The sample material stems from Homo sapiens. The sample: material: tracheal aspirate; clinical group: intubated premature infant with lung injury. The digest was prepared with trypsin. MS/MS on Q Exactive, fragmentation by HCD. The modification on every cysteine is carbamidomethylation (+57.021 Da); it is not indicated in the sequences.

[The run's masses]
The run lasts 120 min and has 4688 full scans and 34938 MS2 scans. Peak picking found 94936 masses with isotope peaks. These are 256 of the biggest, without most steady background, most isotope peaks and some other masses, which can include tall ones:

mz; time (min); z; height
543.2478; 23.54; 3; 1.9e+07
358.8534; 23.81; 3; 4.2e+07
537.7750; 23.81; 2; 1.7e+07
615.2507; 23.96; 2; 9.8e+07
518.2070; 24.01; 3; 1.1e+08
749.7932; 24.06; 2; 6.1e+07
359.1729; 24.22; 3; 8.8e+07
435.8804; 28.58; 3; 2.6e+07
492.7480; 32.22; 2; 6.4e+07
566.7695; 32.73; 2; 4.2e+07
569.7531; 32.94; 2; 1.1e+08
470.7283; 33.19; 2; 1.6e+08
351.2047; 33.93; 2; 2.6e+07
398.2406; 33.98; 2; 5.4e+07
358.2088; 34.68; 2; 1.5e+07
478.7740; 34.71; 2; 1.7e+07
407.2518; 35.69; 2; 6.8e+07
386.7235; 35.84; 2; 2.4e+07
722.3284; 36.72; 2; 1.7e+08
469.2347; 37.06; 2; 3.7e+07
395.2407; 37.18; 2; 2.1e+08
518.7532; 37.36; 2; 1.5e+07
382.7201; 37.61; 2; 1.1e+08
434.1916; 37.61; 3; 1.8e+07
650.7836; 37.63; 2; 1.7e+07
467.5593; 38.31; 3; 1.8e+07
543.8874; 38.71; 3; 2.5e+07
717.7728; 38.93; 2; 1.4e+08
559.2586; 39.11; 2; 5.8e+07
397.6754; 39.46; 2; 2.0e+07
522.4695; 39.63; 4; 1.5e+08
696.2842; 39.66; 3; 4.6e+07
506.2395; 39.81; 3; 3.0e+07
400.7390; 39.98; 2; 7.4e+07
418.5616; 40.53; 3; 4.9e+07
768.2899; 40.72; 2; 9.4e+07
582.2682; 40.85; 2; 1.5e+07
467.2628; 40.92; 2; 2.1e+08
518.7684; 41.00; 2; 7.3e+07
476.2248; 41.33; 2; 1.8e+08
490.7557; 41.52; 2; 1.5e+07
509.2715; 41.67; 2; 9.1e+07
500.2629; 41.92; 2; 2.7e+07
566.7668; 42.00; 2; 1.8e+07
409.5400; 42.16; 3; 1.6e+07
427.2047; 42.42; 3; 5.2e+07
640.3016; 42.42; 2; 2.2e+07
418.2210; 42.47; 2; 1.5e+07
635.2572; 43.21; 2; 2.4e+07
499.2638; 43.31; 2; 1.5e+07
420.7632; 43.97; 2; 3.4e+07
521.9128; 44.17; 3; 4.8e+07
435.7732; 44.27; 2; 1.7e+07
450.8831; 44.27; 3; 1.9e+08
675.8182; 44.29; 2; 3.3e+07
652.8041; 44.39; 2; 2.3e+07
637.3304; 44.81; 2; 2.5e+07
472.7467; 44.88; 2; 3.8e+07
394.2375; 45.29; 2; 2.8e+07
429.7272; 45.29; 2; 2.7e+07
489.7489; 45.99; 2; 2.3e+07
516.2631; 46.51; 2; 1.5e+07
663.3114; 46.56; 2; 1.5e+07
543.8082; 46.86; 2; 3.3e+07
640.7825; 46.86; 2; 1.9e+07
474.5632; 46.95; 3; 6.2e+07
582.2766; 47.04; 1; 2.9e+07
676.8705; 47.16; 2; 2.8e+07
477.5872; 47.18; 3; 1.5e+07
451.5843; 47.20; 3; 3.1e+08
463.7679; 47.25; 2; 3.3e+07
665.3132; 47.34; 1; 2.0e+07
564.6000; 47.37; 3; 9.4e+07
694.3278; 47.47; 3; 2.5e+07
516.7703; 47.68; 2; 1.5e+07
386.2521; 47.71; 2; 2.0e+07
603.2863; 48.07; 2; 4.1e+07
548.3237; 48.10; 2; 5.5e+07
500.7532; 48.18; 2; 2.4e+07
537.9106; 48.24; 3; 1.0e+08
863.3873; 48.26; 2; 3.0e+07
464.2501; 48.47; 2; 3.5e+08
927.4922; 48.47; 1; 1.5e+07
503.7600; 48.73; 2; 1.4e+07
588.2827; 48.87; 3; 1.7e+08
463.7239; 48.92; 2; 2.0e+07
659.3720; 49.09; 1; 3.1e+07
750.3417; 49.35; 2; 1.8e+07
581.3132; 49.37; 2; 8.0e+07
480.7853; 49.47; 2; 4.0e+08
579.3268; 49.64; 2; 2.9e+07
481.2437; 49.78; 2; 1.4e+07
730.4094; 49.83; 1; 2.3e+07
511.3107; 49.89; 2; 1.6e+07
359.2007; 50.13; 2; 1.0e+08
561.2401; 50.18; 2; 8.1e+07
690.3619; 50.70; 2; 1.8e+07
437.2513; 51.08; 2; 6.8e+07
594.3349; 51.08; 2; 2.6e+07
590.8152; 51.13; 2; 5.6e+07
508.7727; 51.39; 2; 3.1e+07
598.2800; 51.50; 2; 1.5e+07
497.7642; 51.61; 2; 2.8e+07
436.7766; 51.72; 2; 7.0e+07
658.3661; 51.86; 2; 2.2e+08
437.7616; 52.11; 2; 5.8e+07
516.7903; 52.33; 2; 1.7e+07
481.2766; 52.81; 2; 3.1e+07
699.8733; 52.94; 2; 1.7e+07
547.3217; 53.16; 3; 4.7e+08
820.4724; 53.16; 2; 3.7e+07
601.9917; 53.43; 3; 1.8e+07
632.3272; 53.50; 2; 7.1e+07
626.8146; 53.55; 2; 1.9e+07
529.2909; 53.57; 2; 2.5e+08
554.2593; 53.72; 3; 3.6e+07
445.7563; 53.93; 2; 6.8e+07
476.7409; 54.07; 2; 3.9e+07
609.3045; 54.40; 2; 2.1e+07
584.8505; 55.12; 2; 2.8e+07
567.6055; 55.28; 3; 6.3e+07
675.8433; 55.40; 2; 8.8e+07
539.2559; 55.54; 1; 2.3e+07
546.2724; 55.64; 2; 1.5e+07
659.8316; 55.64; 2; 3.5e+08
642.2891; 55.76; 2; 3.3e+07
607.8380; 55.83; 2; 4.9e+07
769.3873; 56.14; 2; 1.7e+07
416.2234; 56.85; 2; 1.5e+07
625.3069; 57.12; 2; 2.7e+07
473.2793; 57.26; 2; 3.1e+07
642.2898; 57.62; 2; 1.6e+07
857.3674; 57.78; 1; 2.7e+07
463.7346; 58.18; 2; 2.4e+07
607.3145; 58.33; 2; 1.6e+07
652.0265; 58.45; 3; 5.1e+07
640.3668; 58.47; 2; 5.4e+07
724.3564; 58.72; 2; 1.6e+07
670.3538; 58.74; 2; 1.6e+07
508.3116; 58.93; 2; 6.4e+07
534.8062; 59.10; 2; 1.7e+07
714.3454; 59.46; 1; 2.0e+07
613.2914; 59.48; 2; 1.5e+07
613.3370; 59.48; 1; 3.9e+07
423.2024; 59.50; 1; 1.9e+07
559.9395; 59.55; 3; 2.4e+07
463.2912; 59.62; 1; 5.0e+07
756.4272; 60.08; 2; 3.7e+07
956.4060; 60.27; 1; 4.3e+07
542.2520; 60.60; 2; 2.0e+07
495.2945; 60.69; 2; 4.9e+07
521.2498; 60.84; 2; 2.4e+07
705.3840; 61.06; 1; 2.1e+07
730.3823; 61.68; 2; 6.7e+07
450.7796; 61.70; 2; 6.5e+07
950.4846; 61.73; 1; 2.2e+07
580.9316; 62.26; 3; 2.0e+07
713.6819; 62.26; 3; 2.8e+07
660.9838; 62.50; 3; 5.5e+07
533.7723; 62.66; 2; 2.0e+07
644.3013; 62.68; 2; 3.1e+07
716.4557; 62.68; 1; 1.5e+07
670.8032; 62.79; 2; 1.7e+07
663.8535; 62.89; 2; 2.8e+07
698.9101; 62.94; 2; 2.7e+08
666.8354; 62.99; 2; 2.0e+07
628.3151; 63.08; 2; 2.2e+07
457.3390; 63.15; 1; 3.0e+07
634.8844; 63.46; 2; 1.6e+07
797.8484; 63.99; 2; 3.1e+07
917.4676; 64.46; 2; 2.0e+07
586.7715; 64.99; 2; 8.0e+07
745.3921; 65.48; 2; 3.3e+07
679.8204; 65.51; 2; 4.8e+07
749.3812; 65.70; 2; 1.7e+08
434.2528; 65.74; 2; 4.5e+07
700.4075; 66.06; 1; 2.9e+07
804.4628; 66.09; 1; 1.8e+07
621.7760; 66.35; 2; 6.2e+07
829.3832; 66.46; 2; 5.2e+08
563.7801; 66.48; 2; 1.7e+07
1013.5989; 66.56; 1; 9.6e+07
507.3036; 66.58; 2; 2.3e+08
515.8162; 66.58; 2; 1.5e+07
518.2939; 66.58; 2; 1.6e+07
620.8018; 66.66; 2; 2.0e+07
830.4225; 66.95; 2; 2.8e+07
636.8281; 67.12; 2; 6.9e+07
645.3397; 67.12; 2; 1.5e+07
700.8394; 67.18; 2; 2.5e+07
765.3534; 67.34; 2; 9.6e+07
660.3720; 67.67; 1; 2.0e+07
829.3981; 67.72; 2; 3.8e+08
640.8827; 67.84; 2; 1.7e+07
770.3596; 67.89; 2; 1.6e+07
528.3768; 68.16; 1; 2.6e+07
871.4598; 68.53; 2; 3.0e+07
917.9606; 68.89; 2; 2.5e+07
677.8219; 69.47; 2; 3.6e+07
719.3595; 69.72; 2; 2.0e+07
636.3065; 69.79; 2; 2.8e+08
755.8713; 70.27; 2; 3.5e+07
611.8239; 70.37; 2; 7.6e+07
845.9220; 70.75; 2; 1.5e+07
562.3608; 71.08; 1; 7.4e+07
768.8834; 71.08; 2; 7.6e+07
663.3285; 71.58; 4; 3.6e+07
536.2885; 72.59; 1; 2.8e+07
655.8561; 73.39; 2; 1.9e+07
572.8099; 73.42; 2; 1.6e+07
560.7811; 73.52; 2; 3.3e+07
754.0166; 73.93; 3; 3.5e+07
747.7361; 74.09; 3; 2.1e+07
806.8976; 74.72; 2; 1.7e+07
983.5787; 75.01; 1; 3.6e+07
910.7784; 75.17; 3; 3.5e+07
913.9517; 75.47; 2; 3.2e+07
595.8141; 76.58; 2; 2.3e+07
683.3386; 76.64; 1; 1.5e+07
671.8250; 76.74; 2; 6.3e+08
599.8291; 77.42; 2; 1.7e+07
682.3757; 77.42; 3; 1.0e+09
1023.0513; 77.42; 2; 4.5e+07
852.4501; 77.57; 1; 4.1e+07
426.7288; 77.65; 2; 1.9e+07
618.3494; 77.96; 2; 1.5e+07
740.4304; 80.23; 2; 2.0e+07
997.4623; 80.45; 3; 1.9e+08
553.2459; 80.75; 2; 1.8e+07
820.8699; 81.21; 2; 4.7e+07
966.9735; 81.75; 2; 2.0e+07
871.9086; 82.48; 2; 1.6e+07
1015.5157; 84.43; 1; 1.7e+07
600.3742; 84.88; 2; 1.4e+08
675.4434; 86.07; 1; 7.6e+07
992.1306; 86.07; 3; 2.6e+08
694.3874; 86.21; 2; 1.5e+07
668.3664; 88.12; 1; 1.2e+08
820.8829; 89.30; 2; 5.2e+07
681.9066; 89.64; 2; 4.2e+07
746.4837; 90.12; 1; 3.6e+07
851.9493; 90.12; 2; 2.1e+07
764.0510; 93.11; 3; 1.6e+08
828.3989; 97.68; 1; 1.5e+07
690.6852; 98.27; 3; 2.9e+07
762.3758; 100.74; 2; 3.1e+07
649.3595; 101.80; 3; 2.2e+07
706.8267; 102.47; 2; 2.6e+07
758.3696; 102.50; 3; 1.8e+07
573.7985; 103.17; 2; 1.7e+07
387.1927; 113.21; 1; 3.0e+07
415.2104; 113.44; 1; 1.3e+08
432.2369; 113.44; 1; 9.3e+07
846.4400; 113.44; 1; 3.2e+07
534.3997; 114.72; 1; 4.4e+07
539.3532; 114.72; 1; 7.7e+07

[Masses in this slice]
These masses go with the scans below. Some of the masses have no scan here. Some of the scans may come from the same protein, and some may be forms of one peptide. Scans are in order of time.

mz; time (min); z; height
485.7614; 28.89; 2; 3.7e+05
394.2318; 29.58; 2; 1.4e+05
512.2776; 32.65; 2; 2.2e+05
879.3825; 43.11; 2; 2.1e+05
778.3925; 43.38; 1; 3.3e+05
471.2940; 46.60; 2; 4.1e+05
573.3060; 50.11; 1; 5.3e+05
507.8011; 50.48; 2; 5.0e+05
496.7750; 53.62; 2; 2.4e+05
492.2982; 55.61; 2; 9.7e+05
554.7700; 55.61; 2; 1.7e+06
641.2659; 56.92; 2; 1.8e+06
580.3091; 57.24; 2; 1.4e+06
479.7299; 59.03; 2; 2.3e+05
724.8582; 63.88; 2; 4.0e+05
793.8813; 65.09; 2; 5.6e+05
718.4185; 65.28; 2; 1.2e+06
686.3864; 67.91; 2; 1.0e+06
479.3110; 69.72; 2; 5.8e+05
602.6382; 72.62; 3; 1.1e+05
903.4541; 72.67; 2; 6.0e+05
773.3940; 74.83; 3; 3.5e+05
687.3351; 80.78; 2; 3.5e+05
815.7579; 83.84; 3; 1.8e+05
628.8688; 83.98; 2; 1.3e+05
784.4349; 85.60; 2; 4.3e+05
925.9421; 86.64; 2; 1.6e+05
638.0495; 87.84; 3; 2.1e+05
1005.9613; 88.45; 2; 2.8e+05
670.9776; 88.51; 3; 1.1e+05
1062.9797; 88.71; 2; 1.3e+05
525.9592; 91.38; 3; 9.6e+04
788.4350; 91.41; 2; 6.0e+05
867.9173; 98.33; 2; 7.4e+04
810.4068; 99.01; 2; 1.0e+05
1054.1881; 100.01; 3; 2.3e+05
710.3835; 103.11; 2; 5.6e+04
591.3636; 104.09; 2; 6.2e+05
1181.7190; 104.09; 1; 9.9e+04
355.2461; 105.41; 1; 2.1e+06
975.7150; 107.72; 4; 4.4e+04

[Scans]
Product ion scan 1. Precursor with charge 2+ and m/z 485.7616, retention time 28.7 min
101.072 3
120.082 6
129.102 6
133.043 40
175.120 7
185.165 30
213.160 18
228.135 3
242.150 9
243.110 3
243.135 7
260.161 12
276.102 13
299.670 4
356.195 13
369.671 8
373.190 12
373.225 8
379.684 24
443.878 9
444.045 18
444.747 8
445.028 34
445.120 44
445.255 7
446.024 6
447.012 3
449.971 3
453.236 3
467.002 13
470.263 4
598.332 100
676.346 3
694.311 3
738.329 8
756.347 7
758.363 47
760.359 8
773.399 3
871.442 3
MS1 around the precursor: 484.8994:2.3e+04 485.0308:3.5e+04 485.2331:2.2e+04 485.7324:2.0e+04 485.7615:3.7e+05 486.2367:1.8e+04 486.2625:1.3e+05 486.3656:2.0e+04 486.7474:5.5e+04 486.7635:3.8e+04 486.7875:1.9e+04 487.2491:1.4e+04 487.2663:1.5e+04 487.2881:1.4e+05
Assignments: 598.332 [y5], 758.363 [y6], 133.043 [immonium C(cam)], 185.165 [a2], 379.684 [y6++], 213.160 [b2], 356.195 [y3-NH3], 373.190 [b3], 373.225 [y3], 175.120 [y1], 299.670 [y5++], 871.442 [y7], 101.072 [immonium Q]
Plausible peptides:
* VLCPQPTR [98%]
Protein: Ras-related C3 botulinum toxin substrate 2 (RAC2, P15153)

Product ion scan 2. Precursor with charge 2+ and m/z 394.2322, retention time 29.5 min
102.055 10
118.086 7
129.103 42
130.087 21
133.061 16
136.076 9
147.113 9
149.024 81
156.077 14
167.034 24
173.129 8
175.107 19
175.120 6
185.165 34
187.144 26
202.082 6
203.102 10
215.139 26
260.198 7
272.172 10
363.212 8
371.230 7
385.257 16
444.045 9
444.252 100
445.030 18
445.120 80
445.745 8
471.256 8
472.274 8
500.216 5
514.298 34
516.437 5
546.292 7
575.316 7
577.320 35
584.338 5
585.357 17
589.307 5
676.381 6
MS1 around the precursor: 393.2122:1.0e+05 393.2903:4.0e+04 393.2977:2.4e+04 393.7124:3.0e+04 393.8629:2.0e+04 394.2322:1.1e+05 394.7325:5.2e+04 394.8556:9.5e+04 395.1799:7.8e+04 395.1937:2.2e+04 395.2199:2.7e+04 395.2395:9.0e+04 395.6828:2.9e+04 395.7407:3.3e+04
Assignments: 215.139 [y2], 175.107 [a2], 585.357 [y5], 203.102 [b2], 102.055 [immonium E], 472.274 [y4], 118.086 [y1]
Plausible peptides:
* TTIEKPV [45%]
* something unlisted [55%]
Protein: Ceruloplasmin (CP, P00450), if the peptide is right

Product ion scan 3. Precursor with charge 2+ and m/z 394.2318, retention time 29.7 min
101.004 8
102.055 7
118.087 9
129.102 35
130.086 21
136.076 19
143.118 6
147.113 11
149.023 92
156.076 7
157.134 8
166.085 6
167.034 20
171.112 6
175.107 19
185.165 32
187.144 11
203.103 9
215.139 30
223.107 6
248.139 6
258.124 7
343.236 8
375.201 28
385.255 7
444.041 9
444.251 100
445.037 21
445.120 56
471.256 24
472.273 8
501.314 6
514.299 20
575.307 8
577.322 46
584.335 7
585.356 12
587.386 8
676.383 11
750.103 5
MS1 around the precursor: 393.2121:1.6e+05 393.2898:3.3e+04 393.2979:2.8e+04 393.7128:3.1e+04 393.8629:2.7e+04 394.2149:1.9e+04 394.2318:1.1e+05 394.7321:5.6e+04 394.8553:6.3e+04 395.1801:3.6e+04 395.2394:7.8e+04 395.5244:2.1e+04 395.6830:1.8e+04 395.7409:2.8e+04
Assignments: 215.139 [y2], 175.107 [a2], 585.356 [y5], 203.103 [b2], 118.087 [y1], 472.273 [y4], 343.236 [y3], 102.055 [immonium E]
Plausible peptides:
* TTIEKPV [85%]
* something unlisted [15%]
Protein: Ceruloplasmin (CP, P00450)

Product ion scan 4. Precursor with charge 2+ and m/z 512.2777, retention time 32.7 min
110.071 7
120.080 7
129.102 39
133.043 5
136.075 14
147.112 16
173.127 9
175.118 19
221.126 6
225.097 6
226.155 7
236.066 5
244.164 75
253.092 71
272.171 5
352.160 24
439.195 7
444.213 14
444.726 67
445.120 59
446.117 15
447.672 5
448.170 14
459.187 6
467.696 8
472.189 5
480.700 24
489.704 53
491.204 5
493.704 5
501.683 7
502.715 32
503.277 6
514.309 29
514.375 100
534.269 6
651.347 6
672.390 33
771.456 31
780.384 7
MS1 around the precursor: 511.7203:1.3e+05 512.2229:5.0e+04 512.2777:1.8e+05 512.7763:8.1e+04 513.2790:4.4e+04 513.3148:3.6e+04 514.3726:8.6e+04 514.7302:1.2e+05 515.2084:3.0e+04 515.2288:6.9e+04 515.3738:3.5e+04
Assignments: 244.164 [y2], 253.092 [b2], 129.102 [y1-H2O], 672.390 [y6], 771.456 [y7], 352.160 [b3], 147.112 [y1], 110.071 [immonium H], 439.195 [b4], 226.155 [y2-H2O], 780.384 [b7], 225.097 [a2], 651.347 [b6], 534.269 [b5-H2O]
Plausible peptides:
* DHVSIVEPK [99%]
Protein: Small ribosomal subunit protein uS3 (RPS3, P23396)

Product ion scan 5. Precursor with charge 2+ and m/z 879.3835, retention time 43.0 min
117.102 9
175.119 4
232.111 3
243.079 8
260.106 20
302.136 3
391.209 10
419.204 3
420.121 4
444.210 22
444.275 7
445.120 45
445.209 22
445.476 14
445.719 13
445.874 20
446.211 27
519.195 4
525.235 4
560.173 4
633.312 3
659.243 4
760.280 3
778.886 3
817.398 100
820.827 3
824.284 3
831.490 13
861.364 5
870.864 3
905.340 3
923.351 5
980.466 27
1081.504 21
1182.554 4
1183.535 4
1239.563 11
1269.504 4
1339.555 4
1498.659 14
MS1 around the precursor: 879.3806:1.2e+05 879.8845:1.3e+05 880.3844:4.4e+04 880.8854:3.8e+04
Assignments: 817.398 [y7], 980.466 [y8], 1081.504 [y9], 260.106 [b2], 1498.659 [y14], 1239.563 [y11], 923.351 [b9-H2O], 1182.554 [y10], 659.243 [b7-H2O], 175.119 [y1], 232.111 [a2], 633.312 [y5], 870.864 [precursor-NH3++]
Plausible peptides:
* VCGSDGTTYPSGCQLR [99%]
Protein: Insulin-like growth factor-binding protein 7 (IGFBP7, Q16270)

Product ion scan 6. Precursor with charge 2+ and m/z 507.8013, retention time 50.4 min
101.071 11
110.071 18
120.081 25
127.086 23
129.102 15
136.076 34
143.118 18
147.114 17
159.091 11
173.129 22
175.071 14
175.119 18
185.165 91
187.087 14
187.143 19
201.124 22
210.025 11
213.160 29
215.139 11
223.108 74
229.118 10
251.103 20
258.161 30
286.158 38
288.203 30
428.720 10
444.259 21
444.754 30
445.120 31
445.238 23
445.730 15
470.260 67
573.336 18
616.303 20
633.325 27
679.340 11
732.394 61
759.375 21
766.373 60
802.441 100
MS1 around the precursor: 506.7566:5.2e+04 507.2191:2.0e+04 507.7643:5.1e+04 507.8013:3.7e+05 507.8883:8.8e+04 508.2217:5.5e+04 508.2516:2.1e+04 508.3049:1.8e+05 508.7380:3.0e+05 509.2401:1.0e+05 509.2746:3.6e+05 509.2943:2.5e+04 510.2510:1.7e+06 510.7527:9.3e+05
Assignments: 802.441 [y7], 185.165 [a2], 470.260 [int. QIDL], 288.203 [y2], 213.160 [b2], 175.119 [y1], 101.071 [immonium Q]
Plausible peptides:
* LVGTQIDLR [30%]
* something unlisted [70%]
Protein: Cell division control protein 42 homolog (CDC42, P60953), if the peptide is right

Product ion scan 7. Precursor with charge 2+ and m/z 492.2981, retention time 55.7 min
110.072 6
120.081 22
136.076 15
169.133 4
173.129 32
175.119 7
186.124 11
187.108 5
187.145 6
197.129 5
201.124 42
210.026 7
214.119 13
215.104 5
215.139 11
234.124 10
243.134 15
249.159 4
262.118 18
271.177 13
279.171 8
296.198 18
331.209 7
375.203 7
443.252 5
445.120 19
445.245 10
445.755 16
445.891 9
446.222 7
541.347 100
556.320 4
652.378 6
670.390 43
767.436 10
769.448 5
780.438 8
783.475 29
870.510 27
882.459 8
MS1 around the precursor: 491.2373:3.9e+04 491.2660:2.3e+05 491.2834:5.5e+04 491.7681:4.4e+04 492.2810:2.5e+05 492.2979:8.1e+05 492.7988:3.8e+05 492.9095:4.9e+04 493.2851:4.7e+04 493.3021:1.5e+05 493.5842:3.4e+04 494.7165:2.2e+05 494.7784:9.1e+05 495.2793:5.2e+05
Assignments: 541.347 [y5], 670.390 [y6], 201.124 [b2], 173.129 [a2], 783.475 [y7], 870.510 [y8], 296.198 [b3-H2O], 243.134 [int. IE], 271.177 [y5++], 215.139 [int. IE-CO], 175.119 [y1], 331.209 [y3], 652.378 [y6-H2O], 443.252 [b4]
Plausible peptides:
* LSIEPIGVR [99%]
Protein: Ceruloplasmin (CP, P00450)

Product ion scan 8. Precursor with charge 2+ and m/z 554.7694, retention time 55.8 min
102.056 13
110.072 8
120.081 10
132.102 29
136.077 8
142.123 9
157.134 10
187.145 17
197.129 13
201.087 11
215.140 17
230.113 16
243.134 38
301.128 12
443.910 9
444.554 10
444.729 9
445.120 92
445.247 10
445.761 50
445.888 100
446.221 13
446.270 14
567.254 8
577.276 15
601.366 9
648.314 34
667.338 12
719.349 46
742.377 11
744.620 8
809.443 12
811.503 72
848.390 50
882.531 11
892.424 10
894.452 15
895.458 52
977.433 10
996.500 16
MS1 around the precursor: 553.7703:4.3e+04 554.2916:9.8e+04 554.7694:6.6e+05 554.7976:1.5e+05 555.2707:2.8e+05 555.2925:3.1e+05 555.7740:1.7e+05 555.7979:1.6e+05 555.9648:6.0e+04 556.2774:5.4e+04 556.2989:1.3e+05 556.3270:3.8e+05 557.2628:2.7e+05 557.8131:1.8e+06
Assignments: 848.390 [b7], 719.349 [b6], 243.134 [y2-H2O], 648.314 [b5], 132.102 [y1], 577.276 [b4], 102.056 [immonium E], 301.128 [b2], 977.433 [b8], 110.072 [immonium H], 136.077 [immonium Y]
Plausible peptides:
* HYYIAAEEI [99%]
Protein: Ceruloplasmin (CP, P00450)

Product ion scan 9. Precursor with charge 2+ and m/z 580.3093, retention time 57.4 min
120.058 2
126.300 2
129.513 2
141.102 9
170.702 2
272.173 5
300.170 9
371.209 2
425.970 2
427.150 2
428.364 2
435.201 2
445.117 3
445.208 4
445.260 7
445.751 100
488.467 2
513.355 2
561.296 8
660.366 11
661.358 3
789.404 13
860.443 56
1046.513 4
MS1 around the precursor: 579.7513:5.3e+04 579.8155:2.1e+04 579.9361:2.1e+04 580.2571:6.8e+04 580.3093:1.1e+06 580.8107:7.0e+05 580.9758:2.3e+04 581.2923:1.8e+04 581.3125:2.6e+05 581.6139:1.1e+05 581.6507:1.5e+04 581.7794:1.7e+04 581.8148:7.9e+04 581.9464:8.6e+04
Assignments: 860.443 [y8], 789.404 [y7], 660.366 [y6], 300.170 [b2], 561.296 [y5], 272.173 [a2], 1046.513 [y9], 371.209 [b3]
Plausible peptides:
* IWAEVGDTIR [99%]
Protein: Ceruloplasmin (CP, P00450)

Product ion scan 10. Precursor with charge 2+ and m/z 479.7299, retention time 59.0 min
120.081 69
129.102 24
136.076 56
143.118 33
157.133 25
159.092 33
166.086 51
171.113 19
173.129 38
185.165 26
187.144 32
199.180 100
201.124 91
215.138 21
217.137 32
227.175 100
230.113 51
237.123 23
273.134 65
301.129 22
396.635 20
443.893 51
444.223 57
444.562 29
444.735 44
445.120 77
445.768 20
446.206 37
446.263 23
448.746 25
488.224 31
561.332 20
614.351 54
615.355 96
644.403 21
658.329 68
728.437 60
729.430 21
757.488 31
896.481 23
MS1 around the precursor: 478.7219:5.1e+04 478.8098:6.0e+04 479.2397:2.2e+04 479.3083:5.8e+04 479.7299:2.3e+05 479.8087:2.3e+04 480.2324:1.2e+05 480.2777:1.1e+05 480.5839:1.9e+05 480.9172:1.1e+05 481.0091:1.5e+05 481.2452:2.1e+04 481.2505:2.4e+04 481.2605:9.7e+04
Assignments: 120.081 [immonium F], 658.329 [y7], 273.134 [a2], 166.086 [y1], 159.092 [immonium W], 488.224 [y5], 237.123 [y2], 301.129 [b2]
Plausible peptides:
* NWGLGGHAF [75%]
* something unlisted [25%]
Protein: Coagulation factor XII (F12, P00748), if the peptide is right

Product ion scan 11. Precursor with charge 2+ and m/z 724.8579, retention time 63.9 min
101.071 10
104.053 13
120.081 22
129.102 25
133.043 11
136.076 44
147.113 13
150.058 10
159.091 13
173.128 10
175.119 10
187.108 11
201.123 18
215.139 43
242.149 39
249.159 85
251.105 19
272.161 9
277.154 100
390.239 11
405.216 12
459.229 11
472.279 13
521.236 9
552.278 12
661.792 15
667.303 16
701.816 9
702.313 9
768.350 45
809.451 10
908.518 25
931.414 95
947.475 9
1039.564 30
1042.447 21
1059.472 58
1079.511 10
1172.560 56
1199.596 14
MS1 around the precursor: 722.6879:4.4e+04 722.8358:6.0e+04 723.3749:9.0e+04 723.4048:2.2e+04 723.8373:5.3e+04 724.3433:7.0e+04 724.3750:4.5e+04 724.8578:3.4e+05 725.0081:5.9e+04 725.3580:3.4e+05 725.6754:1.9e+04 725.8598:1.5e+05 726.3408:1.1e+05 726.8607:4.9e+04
Assignments: 277.154 [b2], 931.414 [y7], 249.159 [a2], 1059.472 [y8], 1172.560 [y9], 768.350 [y6], 136.076 [immonium Y], 242.149 [int. LQ], 120.081 [immonium F], 1042.447 [y8-NH3], 667.303 [y5], 552.278 [y4], 405.216 [int. YLQ], 390.239 [b3], 101.071 [immonium Q], 175.119 [y1], 521.236 [y8-H2O++]
Plausible peptides:
* LYLQYTDETFR [99%]
Protein: Ceruloplasmin (CP, P00450)

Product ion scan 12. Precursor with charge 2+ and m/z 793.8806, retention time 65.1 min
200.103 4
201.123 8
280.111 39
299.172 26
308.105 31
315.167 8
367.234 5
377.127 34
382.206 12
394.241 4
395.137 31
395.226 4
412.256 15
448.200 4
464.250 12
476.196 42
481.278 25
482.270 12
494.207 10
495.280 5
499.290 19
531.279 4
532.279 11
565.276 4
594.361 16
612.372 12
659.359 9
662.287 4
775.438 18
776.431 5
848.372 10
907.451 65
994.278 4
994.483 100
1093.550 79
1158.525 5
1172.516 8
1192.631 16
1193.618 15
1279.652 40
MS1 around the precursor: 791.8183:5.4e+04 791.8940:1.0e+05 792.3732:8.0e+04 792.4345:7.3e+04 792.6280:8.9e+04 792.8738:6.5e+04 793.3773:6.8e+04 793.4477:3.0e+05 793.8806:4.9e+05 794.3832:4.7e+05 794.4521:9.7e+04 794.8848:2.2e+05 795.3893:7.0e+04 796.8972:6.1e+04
Assignments: 994.483 [y9], 1093.550 [y10], 907.451 [y8], 476.196 [b4-H2O], 1279.652 [y12], 280.111 [a2], 377.127 [b3-H2O], 395.137 [b3], 308.105 [b2], 1192.631 [y11], 494.207 [b4]
Plausible peptides:
* CFSVVSPSSFENVK [90%]
Protein: Cell division control protein 42 homolog (CDC42, P60953)

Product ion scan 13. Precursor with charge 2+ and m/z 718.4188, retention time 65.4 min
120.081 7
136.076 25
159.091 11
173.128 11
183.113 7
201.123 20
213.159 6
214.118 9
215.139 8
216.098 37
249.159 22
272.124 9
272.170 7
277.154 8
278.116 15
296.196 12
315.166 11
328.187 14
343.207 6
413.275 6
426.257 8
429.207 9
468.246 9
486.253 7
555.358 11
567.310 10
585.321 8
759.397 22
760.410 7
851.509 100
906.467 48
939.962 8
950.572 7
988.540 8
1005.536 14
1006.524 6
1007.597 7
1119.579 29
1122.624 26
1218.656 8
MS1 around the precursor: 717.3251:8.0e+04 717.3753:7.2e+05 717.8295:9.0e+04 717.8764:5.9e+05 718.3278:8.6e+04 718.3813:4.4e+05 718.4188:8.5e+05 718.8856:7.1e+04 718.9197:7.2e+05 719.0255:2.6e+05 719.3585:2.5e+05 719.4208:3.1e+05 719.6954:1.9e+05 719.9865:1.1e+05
Assignments: no ion series assigned
Plausible peptides: no peptide assigned

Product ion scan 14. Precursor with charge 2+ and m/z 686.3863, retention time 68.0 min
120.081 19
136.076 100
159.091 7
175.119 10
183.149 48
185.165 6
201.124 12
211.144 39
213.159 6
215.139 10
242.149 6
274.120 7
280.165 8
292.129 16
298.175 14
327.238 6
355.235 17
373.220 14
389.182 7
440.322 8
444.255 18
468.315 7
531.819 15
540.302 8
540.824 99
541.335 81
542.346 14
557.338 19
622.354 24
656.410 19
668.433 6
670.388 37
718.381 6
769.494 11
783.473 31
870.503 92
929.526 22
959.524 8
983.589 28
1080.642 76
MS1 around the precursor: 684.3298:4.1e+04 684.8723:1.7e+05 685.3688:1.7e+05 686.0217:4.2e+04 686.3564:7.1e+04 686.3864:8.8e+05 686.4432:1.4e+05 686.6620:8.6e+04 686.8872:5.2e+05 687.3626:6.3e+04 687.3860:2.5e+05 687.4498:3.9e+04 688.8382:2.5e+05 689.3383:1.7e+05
Relative to scan 7, the neutral mass is about 388.18 Da heavier. Recurring here: scan 7's y1, y6, y7 and y8.
Assignments: 136.076 [immonium Y], 540.824 [y10++], 870.503 [y8], 1080.642 [y10], 183.149 [int. PL-CO], 211.144 [int. PL], 670.388 [y6], 783.473 [y7], 983.589 [y9], 622.354 [y11++], 292.129 [b3], 531.819 [y10-H2O++], 298.175 [int. PLS], 201.124 [int. LS], 175.119 [y1], 540.302 [int. PLSIE], 280.165 [int. PLS-H2O], 389.182 [b4], 274.120 [b3-H2O]
Plausible peptides:
* GAYPLSIEPIGVR [99%]
Protein: Ceruloplasmin (CP, P00450)

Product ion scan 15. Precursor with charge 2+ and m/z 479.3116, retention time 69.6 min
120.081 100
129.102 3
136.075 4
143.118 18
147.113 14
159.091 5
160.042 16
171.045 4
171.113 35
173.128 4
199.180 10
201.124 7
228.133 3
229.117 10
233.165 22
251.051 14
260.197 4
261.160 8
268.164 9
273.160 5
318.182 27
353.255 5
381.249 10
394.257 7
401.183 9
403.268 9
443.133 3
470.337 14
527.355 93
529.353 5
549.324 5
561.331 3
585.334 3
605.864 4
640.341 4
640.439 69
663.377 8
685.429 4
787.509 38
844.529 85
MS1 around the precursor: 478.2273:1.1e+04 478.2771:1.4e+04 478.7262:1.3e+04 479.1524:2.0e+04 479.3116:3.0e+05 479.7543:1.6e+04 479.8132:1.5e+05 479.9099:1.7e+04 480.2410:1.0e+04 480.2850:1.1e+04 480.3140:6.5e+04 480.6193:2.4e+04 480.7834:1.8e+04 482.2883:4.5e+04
Assignments: 120.081 [immonium F], 527.355 [y5], 844.529 [y8], 640.439 [y6], 787.509 [y7], 171.113 [b2], 318.182 [b3], 233.165 [int. FL-CO], 143.118 [a2], 147.113 [y1], 470.337 [y4], 381.249 [int. LGPI], 268.164 [int. LGP], 261.160 [int. FL], 394.257 [y7++], 260.197 [y2], 585.334 [b6], 129.102 [y1-H2O]
Plausible peptides:
* LGFLGPIIK [99%]
Protein: Ceruloplasmin (CP, P00450)

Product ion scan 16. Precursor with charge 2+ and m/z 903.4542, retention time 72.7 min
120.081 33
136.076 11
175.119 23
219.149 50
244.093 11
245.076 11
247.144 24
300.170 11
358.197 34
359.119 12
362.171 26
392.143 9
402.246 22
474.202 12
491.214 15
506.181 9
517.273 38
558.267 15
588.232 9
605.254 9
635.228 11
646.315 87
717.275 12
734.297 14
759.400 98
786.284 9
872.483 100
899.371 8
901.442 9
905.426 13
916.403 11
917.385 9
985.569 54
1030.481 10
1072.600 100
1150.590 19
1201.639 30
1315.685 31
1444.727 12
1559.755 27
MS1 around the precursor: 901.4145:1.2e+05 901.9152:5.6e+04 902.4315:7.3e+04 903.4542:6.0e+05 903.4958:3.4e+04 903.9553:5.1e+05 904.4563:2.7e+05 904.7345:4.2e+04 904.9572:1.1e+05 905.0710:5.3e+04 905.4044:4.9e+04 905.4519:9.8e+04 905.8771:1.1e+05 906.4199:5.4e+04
Assignments: 1072.600 [y9], 872.483 [y7], 759.400 [y6], 646.315 [y5], 985.569 [y8], 219.149 [a2], 517.273 [y4], 120.081 [immonium F], 1315.685 [y11], 1201.639 [y10], 1559.755 [y13], 362.171 [b3], 247.144 [b2], 175.119 [y1], 402.246 [y3], 491.214 [b4], 734.297 [b6], 1444.727 [y12], 359.119 [int. DEN], 717.275 [b6-NH3], 916.403 [b8-H2O], 244.093 [int. EN], 245.076 [int. DE], 1030.481 [b9-NH3], 392.143 [int. FDE], 917.385 [b8-NH3], 588.232 [b5-NH3], 605.254 [b5]
Plausible peptides:
* VFDENESLLLEDNIR [99%]
Protein: Ceruloplasmin (CP, P00450)

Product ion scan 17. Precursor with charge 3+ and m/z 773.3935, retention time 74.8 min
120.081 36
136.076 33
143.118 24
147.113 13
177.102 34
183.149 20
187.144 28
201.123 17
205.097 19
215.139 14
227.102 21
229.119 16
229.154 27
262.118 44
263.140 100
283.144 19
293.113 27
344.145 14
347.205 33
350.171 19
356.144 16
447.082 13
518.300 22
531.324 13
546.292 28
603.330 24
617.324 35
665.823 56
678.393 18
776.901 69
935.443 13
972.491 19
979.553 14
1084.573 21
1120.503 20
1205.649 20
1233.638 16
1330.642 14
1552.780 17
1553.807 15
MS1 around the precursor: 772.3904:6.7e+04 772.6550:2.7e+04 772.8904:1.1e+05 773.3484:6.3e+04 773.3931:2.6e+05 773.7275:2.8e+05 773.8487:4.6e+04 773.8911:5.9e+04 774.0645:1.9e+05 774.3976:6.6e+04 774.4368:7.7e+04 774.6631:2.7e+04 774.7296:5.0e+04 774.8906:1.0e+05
Assignments: 776.901 [y14++], 262.118 [b3], 120.081 [immonium F], 177.102 [a2], 136.076 [immonium Y], 347.205 [y6-H2O++], 1084.573 [y10], 205.097 [b2], 972.491 [y17++], 1552.780 [y14], 356.144 [int. PEE], 147.113 [y1]
Plausible peptides:
* GFGIYEVPEELSGQTNIHLSK [90%]
Protein: Calpain-2 catalytic subunit (CAPN2, P17655)

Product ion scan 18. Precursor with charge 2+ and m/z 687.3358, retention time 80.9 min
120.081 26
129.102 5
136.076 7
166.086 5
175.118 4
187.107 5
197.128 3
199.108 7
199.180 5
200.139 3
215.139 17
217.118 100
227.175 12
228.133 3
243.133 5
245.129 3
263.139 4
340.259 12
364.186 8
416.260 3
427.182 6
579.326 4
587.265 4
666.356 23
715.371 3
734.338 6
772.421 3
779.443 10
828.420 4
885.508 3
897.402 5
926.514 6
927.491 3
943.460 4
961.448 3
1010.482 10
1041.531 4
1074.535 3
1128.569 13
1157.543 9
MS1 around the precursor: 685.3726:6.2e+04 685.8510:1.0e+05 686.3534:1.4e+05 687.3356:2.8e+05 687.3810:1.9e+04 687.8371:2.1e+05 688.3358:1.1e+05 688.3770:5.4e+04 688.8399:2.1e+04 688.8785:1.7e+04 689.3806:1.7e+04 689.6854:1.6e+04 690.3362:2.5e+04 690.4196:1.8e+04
Assignments: 217.118 [y2], 120.081 [immonium F], 1010.482 [b8], 1157.543 [b9], 364.186 [y3], 136.076 [immonium Y], 199.108 [y2-H2O], 734.338 [b6], 897.402 [b7], 187.107 [a2], 587.265 [b5], 245.129 [int. FP]
Plausible peptides:
* DVDKEFYLFPT [99%]
Protein: Ceruloplasmin (CP, P00450)

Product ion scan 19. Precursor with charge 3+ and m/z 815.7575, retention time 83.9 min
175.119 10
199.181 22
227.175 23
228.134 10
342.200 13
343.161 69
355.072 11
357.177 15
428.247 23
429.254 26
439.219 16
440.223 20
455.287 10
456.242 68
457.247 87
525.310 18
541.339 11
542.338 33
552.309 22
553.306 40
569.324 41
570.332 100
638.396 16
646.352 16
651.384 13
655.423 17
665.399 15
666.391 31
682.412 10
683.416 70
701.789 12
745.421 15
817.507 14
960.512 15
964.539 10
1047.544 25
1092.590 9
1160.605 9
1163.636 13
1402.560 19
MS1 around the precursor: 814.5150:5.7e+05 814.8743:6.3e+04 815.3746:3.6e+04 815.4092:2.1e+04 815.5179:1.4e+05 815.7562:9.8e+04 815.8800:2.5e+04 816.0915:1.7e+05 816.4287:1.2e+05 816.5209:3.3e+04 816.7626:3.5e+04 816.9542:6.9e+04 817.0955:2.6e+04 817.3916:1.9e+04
Assignments: 1047.544 [y9], 646.352 [y5], 745.421 [y6], 960.512 [y8], 175.119 [y1]
Plausible peptides:
* QTLSEQVQEELLSSQVTQELR [90%]
Protein: Apolipoprotein E (APOE, P02649)

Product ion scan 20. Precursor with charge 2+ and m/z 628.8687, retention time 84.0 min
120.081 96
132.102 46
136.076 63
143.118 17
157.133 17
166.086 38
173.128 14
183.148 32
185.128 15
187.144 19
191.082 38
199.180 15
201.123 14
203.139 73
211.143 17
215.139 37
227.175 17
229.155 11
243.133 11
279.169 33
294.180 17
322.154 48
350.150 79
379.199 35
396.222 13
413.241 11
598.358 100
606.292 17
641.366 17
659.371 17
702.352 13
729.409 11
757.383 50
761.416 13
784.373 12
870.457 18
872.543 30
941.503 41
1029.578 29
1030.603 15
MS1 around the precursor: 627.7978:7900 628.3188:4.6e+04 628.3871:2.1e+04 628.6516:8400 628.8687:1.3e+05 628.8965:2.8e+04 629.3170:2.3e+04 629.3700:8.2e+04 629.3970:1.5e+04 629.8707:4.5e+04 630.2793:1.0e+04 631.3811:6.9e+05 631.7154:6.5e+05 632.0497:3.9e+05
Assignments: 598.358 [y6], 203.139 [y2], 136.076 [immonium Y], 132.102 [y1], 941.503 [b9], 641.366 [b6-H2O], 157.133 [a2], 659.371 [b6], 185.128 [b2], 761.416 [y7], 396.222 [int. PQGL]
Plausible peptides:
* LAPITYPQGLAL [99%]
Protein: Ras-related C3 botulinum toxin substrate 2 (RAC2, P15153)

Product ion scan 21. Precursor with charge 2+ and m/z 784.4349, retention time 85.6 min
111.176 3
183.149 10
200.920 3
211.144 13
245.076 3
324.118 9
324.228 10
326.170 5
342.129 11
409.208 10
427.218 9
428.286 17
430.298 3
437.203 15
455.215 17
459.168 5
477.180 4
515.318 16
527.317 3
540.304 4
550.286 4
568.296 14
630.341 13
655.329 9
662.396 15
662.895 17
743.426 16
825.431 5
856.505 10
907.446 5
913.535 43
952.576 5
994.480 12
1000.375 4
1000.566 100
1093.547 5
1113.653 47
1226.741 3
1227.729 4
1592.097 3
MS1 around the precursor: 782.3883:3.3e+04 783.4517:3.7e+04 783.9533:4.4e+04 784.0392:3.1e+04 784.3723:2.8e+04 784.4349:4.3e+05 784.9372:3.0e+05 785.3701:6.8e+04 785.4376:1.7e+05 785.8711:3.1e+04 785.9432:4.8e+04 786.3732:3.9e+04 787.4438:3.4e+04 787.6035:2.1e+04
Assignments: 1000.566 [y10], 1113.653 [y11], 913.535 [y9], 428.286 [y4], 662.895 [y13++ M+1], 455.215 [b4], 743.426 [y7], 515.318 [y5], 437.203 [b4-H2O], 662.396 [y13++], 568.296 [b5], 630.341 [y6], 211.144 [int. PL], 342.129 [b3], 324.228 [int. PLL], 856.505 [y8], 183.149 [int. PL-CO], 324.118 [b3-H2O], 655.329 [b6], 427.218 [a4], 825.431 [b8], 326.170 [int. DPL], 540.304 [a5], 550.286 [b5-H2O], 1226.741 [y12], 245.076 [b2]
Plausible peptides:
* EDPLLSGLLDSPALK [99%]
Protein: Fatty acid synthase (FASN, P49327)

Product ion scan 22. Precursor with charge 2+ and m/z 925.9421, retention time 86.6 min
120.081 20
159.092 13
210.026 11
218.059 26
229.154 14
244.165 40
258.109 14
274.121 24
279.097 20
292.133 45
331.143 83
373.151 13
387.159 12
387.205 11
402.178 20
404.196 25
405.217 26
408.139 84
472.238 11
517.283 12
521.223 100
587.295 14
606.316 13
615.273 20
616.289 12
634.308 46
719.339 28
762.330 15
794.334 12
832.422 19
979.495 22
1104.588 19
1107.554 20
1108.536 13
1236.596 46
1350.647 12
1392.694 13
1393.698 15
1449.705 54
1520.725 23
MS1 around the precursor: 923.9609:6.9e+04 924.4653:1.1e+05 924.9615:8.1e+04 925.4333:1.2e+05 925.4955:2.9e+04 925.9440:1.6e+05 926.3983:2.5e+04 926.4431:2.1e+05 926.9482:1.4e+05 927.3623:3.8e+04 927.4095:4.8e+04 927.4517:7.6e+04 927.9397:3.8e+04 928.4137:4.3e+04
Assignments: 331.143 [b3], 1449.705 [y13], 1236.596 [y10], 244.165 [y2], 719.339 [y6], 218.059 [b2], 404.196 [y3], 274.121 [int. IC], 1520.725 [y14], 979.495 [y8], 1107.554 [y9], 120.081 [immonium F], 402.178 [b4], 615.273 [y5-NH3], 832.422 [y7], 1393.698 [y12 M+1], 258.109 [int. EQ], 1392.694 [y12], 517.283 [y4]
Plausible peptides:
* CGLAGGVEQFISDICPK [99%]
Protein: CD9 antigen (CD9, P21926)

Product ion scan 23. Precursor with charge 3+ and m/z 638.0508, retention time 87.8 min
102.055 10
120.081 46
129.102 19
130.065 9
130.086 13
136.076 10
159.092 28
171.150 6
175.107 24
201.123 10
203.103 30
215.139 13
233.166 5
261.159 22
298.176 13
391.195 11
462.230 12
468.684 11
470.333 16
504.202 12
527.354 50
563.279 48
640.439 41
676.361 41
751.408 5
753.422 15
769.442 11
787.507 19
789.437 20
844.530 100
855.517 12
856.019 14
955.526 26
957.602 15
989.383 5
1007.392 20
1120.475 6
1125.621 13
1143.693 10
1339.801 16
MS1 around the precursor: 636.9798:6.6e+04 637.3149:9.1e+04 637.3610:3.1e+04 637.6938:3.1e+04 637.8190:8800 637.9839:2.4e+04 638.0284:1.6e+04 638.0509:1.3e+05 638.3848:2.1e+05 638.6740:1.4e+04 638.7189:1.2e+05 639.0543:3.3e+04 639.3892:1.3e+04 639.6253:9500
Compared with scan 15, the neutral mass is about 954.52 Da heavier. Recurring here: that scan's y4, y5, y6, y7 and y8. Moved by the same mass: scan 15's b2 to 1125.621 (b10 here).
Assignments: 844.530 [y8], 527.354 [y5], 120.081 [immonium F], 640.439 [y6], 203.103 [b2], 159.092 [immonium W], 955.526 [b8], 175.107 [a2], 261.159 [int. FL], 787.507 [y7], 129.102 [y1-H2O], 470.333 [y4], 1339.801 [y12], 957.602 [y9], 856.019 [y15++ M+1], 298.176 [b3-H2O], 215.139 [int. TI], 1125.621 [b10], 130.086 [y1-NH3], 855.517 [y15++], 769.442 [b7], 1143.693 [y10], 102.055 [immonium E], 233.166 [int. FL-CO]
Plausible peptides:
* TTIEKPVWLGFLGPIIK [99%]
Protein: Ceruloplasmin (CP, P00450)

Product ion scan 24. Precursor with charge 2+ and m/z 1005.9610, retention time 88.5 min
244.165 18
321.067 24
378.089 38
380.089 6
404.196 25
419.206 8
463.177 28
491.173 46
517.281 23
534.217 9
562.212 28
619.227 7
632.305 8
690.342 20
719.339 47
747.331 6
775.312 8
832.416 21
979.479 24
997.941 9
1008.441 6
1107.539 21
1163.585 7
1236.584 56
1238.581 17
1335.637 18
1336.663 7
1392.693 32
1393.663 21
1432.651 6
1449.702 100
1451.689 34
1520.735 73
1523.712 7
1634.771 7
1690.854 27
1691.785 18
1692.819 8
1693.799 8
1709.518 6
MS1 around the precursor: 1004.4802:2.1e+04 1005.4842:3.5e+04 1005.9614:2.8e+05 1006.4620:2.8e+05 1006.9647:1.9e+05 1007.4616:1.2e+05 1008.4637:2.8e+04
Compared with scan 22, this peptide measures about 160.04 Da heavier. Recurring here: scan 22's y6, y7, y8, y9, y10, y12, y13 and y14. Shifted by that mass: scan 22's b2 to 378.089 (b3 here), b3 to 491.173 (b4 here), b4 to 562.212 (b5 here).
Assignments: 1449.702 [y13], 1520.735 [y14], 1236.584 [y10], 719.339 [y6], 491.173 [b4], 378.089 [b3], 1392.693 [y12], 562.212 [b5], 463.177 [a4], 1690.854 [y16], 404.196 [y3], 979.479 [y8], 321.067 [b2], 517.281 [y4], 1107.539 [y9], 832.416 [y7], 244.165 [y2], 1335.637 [y11], 534.217 [a5], 632.305 [y5], 775.312 [b8], 619.227 [b6], 747.331 [a8], 1432.651 [y13-NH3]
Plausible peptides:
* CCGLAGGVEQFISDICPK [99%]
Protein: CD9 antigen (CD9, P21926)

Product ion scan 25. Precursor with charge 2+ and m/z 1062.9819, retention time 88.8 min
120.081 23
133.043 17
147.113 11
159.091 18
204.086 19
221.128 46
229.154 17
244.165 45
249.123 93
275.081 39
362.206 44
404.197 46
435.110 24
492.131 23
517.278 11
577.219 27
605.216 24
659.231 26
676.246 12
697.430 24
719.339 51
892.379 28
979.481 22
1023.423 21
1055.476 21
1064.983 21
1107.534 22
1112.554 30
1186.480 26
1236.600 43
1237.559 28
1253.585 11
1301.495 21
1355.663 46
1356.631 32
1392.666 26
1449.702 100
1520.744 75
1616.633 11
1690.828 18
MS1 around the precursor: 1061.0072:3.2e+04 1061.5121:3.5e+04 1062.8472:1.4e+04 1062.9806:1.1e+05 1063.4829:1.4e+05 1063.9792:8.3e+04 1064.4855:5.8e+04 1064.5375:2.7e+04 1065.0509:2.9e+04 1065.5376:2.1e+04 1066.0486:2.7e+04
Against scan 24, the neutral mass is about 114.04 Da heavier. Recurring here: scan 24's y6, y8, y9, y10, y12, y13, y14 and y16. Shifted by that mass: that scan's b2 to 435.110 (b3 here), b3 to 492.131 (b4 here), b4 to 605.216 (b5 here), b5 to 676.246 (b6 here).
Assignments: 1449.702 [y13], 1520.744 [y14], 719.339 [y6], 404.197 [y3], 244.165 [y2], 1236.600 [y10], 275.081 [b2], 577.219 [a5], 659.231 [b6-NH3], 1392.666 [y12], 605.216 [b5], 435.110 [b3], 120.081 [immonium F], 492.131 [b4], 979.481 [y8], 1107.534 [y9], 1690.828 [y16], 133.043 [immonium C(cam)], 676.246 [b6], 517.278 [y4], 147.113 [y1]
Plausible peptides:
* NCCGLAGGVEQFISDICPK [99%]
Protein: CD9 antigen (CD9, P21926)

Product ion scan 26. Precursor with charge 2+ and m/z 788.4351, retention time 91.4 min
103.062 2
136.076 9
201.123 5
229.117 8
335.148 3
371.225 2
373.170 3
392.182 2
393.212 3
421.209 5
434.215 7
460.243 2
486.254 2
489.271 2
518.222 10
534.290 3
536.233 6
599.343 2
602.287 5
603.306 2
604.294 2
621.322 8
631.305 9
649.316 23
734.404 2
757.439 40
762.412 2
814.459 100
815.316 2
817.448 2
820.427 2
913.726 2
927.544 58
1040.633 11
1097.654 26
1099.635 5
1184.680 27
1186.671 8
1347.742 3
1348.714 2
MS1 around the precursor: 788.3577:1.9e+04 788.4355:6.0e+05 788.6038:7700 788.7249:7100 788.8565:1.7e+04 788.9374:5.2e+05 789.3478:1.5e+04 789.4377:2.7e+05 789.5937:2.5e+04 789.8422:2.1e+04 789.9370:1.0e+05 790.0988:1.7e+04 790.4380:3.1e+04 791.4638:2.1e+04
Assignments: 814.459 [y7], 927.544 [y8], 757.439 [y6], 1184.680 [y11], 1097.654 [y10], 649.316 [b6], 1040.633 [y9], 518.222 [b5-H2O], 136.076 [immonium Y], 631.305 [b6-H2O], 621.322 [a6], 229.117 [b2], 434.215 [y3], 536.233 [b5], 201.123 [a2], 421.209 [int. LYSG], 1347.742 [y12], 335.148 [y2], 762.412 [b7], 392.182 [b3], 371.225 [int. SGLI], 734.404 [a7]
Plausible peptides:
* DLYSGLIGPLIVCR [99%]
Protein: Ceruloplasmin (CP, P00450)

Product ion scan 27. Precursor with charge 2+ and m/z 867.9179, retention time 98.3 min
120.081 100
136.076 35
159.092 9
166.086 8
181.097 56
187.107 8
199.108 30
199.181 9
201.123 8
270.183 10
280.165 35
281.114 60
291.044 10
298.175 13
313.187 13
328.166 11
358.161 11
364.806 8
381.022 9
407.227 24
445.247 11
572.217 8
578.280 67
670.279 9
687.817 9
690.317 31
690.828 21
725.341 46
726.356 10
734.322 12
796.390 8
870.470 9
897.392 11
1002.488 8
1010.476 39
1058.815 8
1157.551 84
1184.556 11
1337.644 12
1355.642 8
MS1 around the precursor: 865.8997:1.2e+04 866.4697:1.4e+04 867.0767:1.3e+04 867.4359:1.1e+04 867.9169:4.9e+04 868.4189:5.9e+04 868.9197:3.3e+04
Against scan 18, the neutral mass is about 361.16 Da heavier. Shared peaks include scan 18's b6, b7, b8 and b9. Moved by the same mass: that scan's y2 to 578.280 (y5 here), y3 to 725.341 (y6 here).
Assignments: 120.081 [immonium F], 1157.551 [b9], 578.280 [y5], 281.114 [y2], 181.097 [int. PT-H2O], 725.341 [y6], 1010.476 [b8], 280.165 [int. PTV-H2O], 136.076 [immonium Y], 199.108 [int. PT], 298.175 [int. PTV], 734.322 [b6], 1337.644 [b11-H2O], 897.392 [b7], 1355.642 [b11], 201.123 [int. TV], 187.107 [a2]
Plausible peptides:
* DVDKEFYLFPTVFD [90%]
Protein: Ceruloplasmin (CP, P00450)

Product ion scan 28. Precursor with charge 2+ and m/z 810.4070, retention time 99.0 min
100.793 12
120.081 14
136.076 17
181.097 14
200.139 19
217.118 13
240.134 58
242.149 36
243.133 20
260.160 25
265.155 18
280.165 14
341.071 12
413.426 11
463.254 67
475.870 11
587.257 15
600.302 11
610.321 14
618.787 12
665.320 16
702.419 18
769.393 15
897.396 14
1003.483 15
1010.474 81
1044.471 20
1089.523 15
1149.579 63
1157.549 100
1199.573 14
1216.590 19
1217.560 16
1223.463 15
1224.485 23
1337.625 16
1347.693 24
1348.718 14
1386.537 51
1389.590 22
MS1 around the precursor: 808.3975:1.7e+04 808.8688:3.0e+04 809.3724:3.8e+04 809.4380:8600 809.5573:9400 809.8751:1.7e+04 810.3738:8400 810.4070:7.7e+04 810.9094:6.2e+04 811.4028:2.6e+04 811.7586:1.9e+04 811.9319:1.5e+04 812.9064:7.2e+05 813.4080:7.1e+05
Relative to scan 27, the neutral mass is about 115.02 Da lighter. Recurring here: scan 27's b7, b8 and b9. Moved by the same mass: that scan's y5 to 463.254 (y4 here), y6 to 610.321 (y5 here).
Assignments: 1157.549 [b9], 1010.474 [b8], 463.254 [y4], 265.155 [y2], 136.076 [immonium Y], 897.396 [b7], 120.081 [immonium F], 610.321 [y5]
Plausible peptides:
* DVDKEFYLFPTVF [90%]
Protein: Ceruloplasmin (CP, P00450)

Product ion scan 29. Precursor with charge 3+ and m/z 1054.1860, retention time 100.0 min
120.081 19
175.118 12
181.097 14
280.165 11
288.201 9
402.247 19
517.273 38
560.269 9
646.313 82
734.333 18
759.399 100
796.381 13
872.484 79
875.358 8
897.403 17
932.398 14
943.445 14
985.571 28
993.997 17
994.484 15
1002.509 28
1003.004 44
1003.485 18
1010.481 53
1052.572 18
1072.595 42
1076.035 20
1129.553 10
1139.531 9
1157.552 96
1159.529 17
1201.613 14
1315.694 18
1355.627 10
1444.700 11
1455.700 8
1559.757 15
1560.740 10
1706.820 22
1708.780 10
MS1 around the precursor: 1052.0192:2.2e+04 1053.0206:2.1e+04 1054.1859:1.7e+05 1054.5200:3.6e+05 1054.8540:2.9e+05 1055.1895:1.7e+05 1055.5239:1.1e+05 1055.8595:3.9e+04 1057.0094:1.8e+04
Compared with scan 16, this peptide measures about 1354.64 Da heavier. The peaks in common include that scan's y4, y5, y6, y7, y8, y9, y11 and y13.
Assignments: 759.399 [y6], 1157.552 [b9], 646.313 [y5], 872.484 [y7], 1010.481 [b8], 1003.004 [y17++ M+1], 1072.595 [y9], 517.273 [y4], 1002.509 [y17++], 985.571 [y8], 1706.820 [y14], 1076.035 [y18++], 402.247 [y3], 120.081 [immonium F], 734.333 [b6], 1315.694 [y11], 897.403 [b7], 993.997 [y17-NH3++], 1559.757 [y13], 175.118 [y1], 1129.553 [a9], 1355.627 [b11], 560.269 [int. PTVFD], 288.201 [y2], 1139.531 [b9-H2O]
Plausible peptides:
* DVDKEFYLFPTVFDENESLLLEDNIR [99%]
Protein: Ceruloplasmin (CP, P00450)

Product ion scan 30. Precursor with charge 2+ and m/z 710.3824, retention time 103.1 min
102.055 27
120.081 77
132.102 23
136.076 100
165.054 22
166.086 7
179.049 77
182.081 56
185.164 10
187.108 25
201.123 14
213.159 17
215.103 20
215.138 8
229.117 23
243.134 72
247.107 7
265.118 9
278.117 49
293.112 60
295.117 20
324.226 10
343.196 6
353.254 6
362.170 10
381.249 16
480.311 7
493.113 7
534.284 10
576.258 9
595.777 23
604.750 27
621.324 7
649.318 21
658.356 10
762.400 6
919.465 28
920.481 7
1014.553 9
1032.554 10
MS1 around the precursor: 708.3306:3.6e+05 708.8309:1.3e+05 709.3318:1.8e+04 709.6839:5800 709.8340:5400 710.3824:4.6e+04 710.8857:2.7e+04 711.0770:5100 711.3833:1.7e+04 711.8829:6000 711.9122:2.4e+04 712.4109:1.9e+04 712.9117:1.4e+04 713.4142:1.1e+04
Compared with scan 26, the neutral mass is about 156.11 Da lighter. Recurring here: that scan's b2, b6 and b7. Moved by the same mass: scan 26's y2 to 179.049 (y1 here), y3 to 278.117 (y2 here), y7 to 658.356 (y6 here).
Assignments: 136.076 [immonium Y], 179.049 [y1], 278.117 [y2], 229.117 [b2], 649.318 [b6], 381.249 [int. LIGP], 201.123 [a2], 324.226 [int. PLI], 658.356 [y6], 621.324 [a6], 762.400 [b7]
Plausible peptides:
* DLYSGLIGPLIVC [85%]
* something unlisted [15%]
Protein: Ceruloplasmin (CP, P00450)

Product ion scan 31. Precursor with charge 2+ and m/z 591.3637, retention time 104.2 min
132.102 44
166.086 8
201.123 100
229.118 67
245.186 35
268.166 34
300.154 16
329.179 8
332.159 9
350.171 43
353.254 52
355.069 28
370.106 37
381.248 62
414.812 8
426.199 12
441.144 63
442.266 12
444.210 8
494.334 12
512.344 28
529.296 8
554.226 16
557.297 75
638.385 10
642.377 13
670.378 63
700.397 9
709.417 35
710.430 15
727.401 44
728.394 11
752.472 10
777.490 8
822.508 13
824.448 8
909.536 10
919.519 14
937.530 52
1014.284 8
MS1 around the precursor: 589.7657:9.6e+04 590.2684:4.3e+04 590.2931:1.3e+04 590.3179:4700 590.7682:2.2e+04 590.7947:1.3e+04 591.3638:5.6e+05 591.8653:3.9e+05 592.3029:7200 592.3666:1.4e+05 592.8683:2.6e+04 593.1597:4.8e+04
Assignments: 201.123 [a2], 557.297 [b6], 229.118 [b2], 670.378 [b7], 381.248 [int. LIGP], 937.530 [b10], 132.102 [y1], 727.401 [b8], 245.186 [y2], 268.166 [int. IGP], 512.344 [y5], 300.154 [b3], 919.519 [b10-H2O], 426.199 [b5-H2O], 909.536 [a10], 329.179 [int. IASG], 529.296 [a6], 444.210 [b5], 824.448 [b9]
Plausible peptides:
* DIASGLIGPLII [99%]
Protein: Ceruloplasmin (CP, P00450) (or a close relative)

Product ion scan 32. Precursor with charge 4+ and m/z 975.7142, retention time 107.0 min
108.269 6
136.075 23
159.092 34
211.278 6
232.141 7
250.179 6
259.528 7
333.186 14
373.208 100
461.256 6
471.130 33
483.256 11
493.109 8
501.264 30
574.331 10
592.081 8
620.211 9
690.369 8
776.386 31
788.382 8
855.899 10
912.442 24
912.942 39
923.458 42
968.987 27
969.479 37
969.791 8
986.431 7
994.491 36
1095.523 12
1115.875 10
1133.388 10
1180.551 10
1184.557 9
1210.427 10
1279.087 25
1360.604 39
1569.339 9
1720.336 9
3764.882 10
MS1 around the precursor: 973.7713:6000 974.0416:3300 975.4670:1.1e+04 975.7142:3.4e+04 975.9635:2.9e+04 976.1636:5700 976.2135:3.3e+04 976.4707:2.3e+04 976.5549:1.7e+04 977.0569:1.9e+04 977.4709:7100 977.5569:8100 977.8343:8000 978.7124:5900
Assignments: 923.458 [y8], 912.942 [b18++ M+1], 994.491 [y9], 159.092 [immonium W], 776.386 [y7], 968.987 [b19++], 912.442 [b18++], 136.075 [immonium Y], 333.186 [y3], 855.899 [b17++], 574.331 [y5], 232.141 [y2], 461.256 [y4]
Plausible peptides:
* AHESAVTGLSLHATGDYLLSSSDDQYWAFSDIQTGR at M+1 [65%]
* AHESAVTGLSLHATGDYLLSSSDDQ(+0.98)YWAFSDIQTGR [20%]
* something unlisted [15%]
Protein: Pre-mRNA-processing factor 19 (PRPF19, Q9UMS4)

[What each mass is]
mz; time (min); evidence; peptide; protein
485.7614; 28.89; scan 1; VLCPQPTR; RAC2
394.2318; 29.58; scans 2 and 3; TTIEKPV; CP
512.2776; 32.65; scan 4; DHVSIVEPK; RPS3
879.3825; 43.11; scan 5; VCGSDGTTYPSGCQLR; IGFBP7
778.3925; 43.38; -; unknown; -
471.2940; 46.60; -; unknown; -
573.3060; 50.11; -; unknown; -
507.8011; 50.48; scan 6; LVGTQIDLR (only a guess); CDC42, if the peptide is right
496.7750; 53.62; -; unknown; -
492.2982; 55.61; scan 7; LSIEPIGVR; CP
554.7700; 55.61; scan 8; HYYIAAEEI; CP
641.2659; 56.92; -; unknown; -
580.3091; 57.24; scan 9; IWAEVGDTIR; CP
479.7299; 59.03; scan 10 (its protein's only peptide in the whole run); NWGLGGHAF (uncertain); F12, if the peptide is right (rests on one peptide)
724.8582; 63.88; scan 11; LYLQYTDETFR; CP
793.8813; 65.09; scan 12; CFSVVSPSSFENVK; CDC42
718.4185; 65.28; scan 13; unknown; -
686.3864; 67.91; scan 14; GAYPLSIEPIGVR; CP
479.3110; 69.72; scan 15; LGFLGPIIK; CP
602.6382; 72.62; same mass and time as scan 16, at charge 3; VFDENESLLLEDNIR; CP
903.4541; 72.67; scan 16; VFDENESLLLEDNIR; CP
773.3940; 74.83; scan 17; GFGIYEVPEELSGQTNIHLSK; CAPN2
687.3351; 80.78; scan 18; DVDKEFYLFPT; CP
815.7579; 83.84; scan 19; QTLSEQVQEELLSSQVTQELR; APOE
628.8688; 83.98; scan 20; LAPITYPQGLAL; RAC2
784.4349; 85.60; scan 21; EDPLLSGLLDSPALK; FASN
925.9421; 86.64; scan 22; CGLAGGVEQFISDICPK; CD9
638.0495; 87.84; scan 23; TTIEKPVWLGFLGPIIK; CP
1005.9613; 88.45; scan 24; CCGLAGGVEQFISDICPK; CD9
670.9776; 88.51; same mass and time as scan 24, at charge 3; CCGLAGGVEQFISDICPK; CD9
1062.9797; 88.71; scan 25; NCCGLAGGVEQFISDICPK; CD9
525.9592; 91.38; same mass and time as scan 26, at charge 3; DLYSGLIGPLIVCR; CP
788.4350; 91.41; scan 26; DLYSGLIGPLIVCR; CP
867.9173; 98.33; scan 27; DVDKEFYLFPTVFD; CP
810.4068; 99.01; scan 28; DVDKEFYLFPTVF; CP
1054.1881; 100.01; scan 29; DVDKEFYLFPTVFDENESLLLEDNIR; CP
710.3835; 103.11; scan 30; DLYSGLIGPLIVC; CP
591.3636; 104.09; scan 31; DIASGLIGPLII; CP (or a close relative)
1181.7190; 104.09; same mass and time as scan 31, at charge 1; DIASGLIGPLII; CP (or a close relative)
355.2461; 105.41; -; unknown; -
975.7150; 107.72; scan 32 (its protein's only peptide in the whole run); AHESAVTGLSLHATGDYLLSSSDDQYWAFSDIQTGR at M+1 (uncertain); PRPF19 (rests on one peptide)

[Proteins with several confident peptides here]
- Scans 1 and 20: 2 peptides of Ras-related C3 botulinum toxin substrate 2 (RAC2, P15153). These scans cover residues 134-145 and 176-183 of its 192 residues.
- Scans 3, 7, 8, 9, 11, 14, 15, 16, 18, 23, 26, 27, 28, 29, 30 and 31: 16 peptides of Ceruloplasmin (CP, P00450). These scans cover residues 71-98, 188-199, 373-381, 453-462, 469-481, 573-598 and 888-901 of its 1065 residues. 1 of the peptides could also come from a close relative. Scan 2 may belong here too.
- Scans 22, 24 and 25: 3 peptides of CD9 antigen (CD9, P21926). These scans cover residues 151-169 of its 228 residues.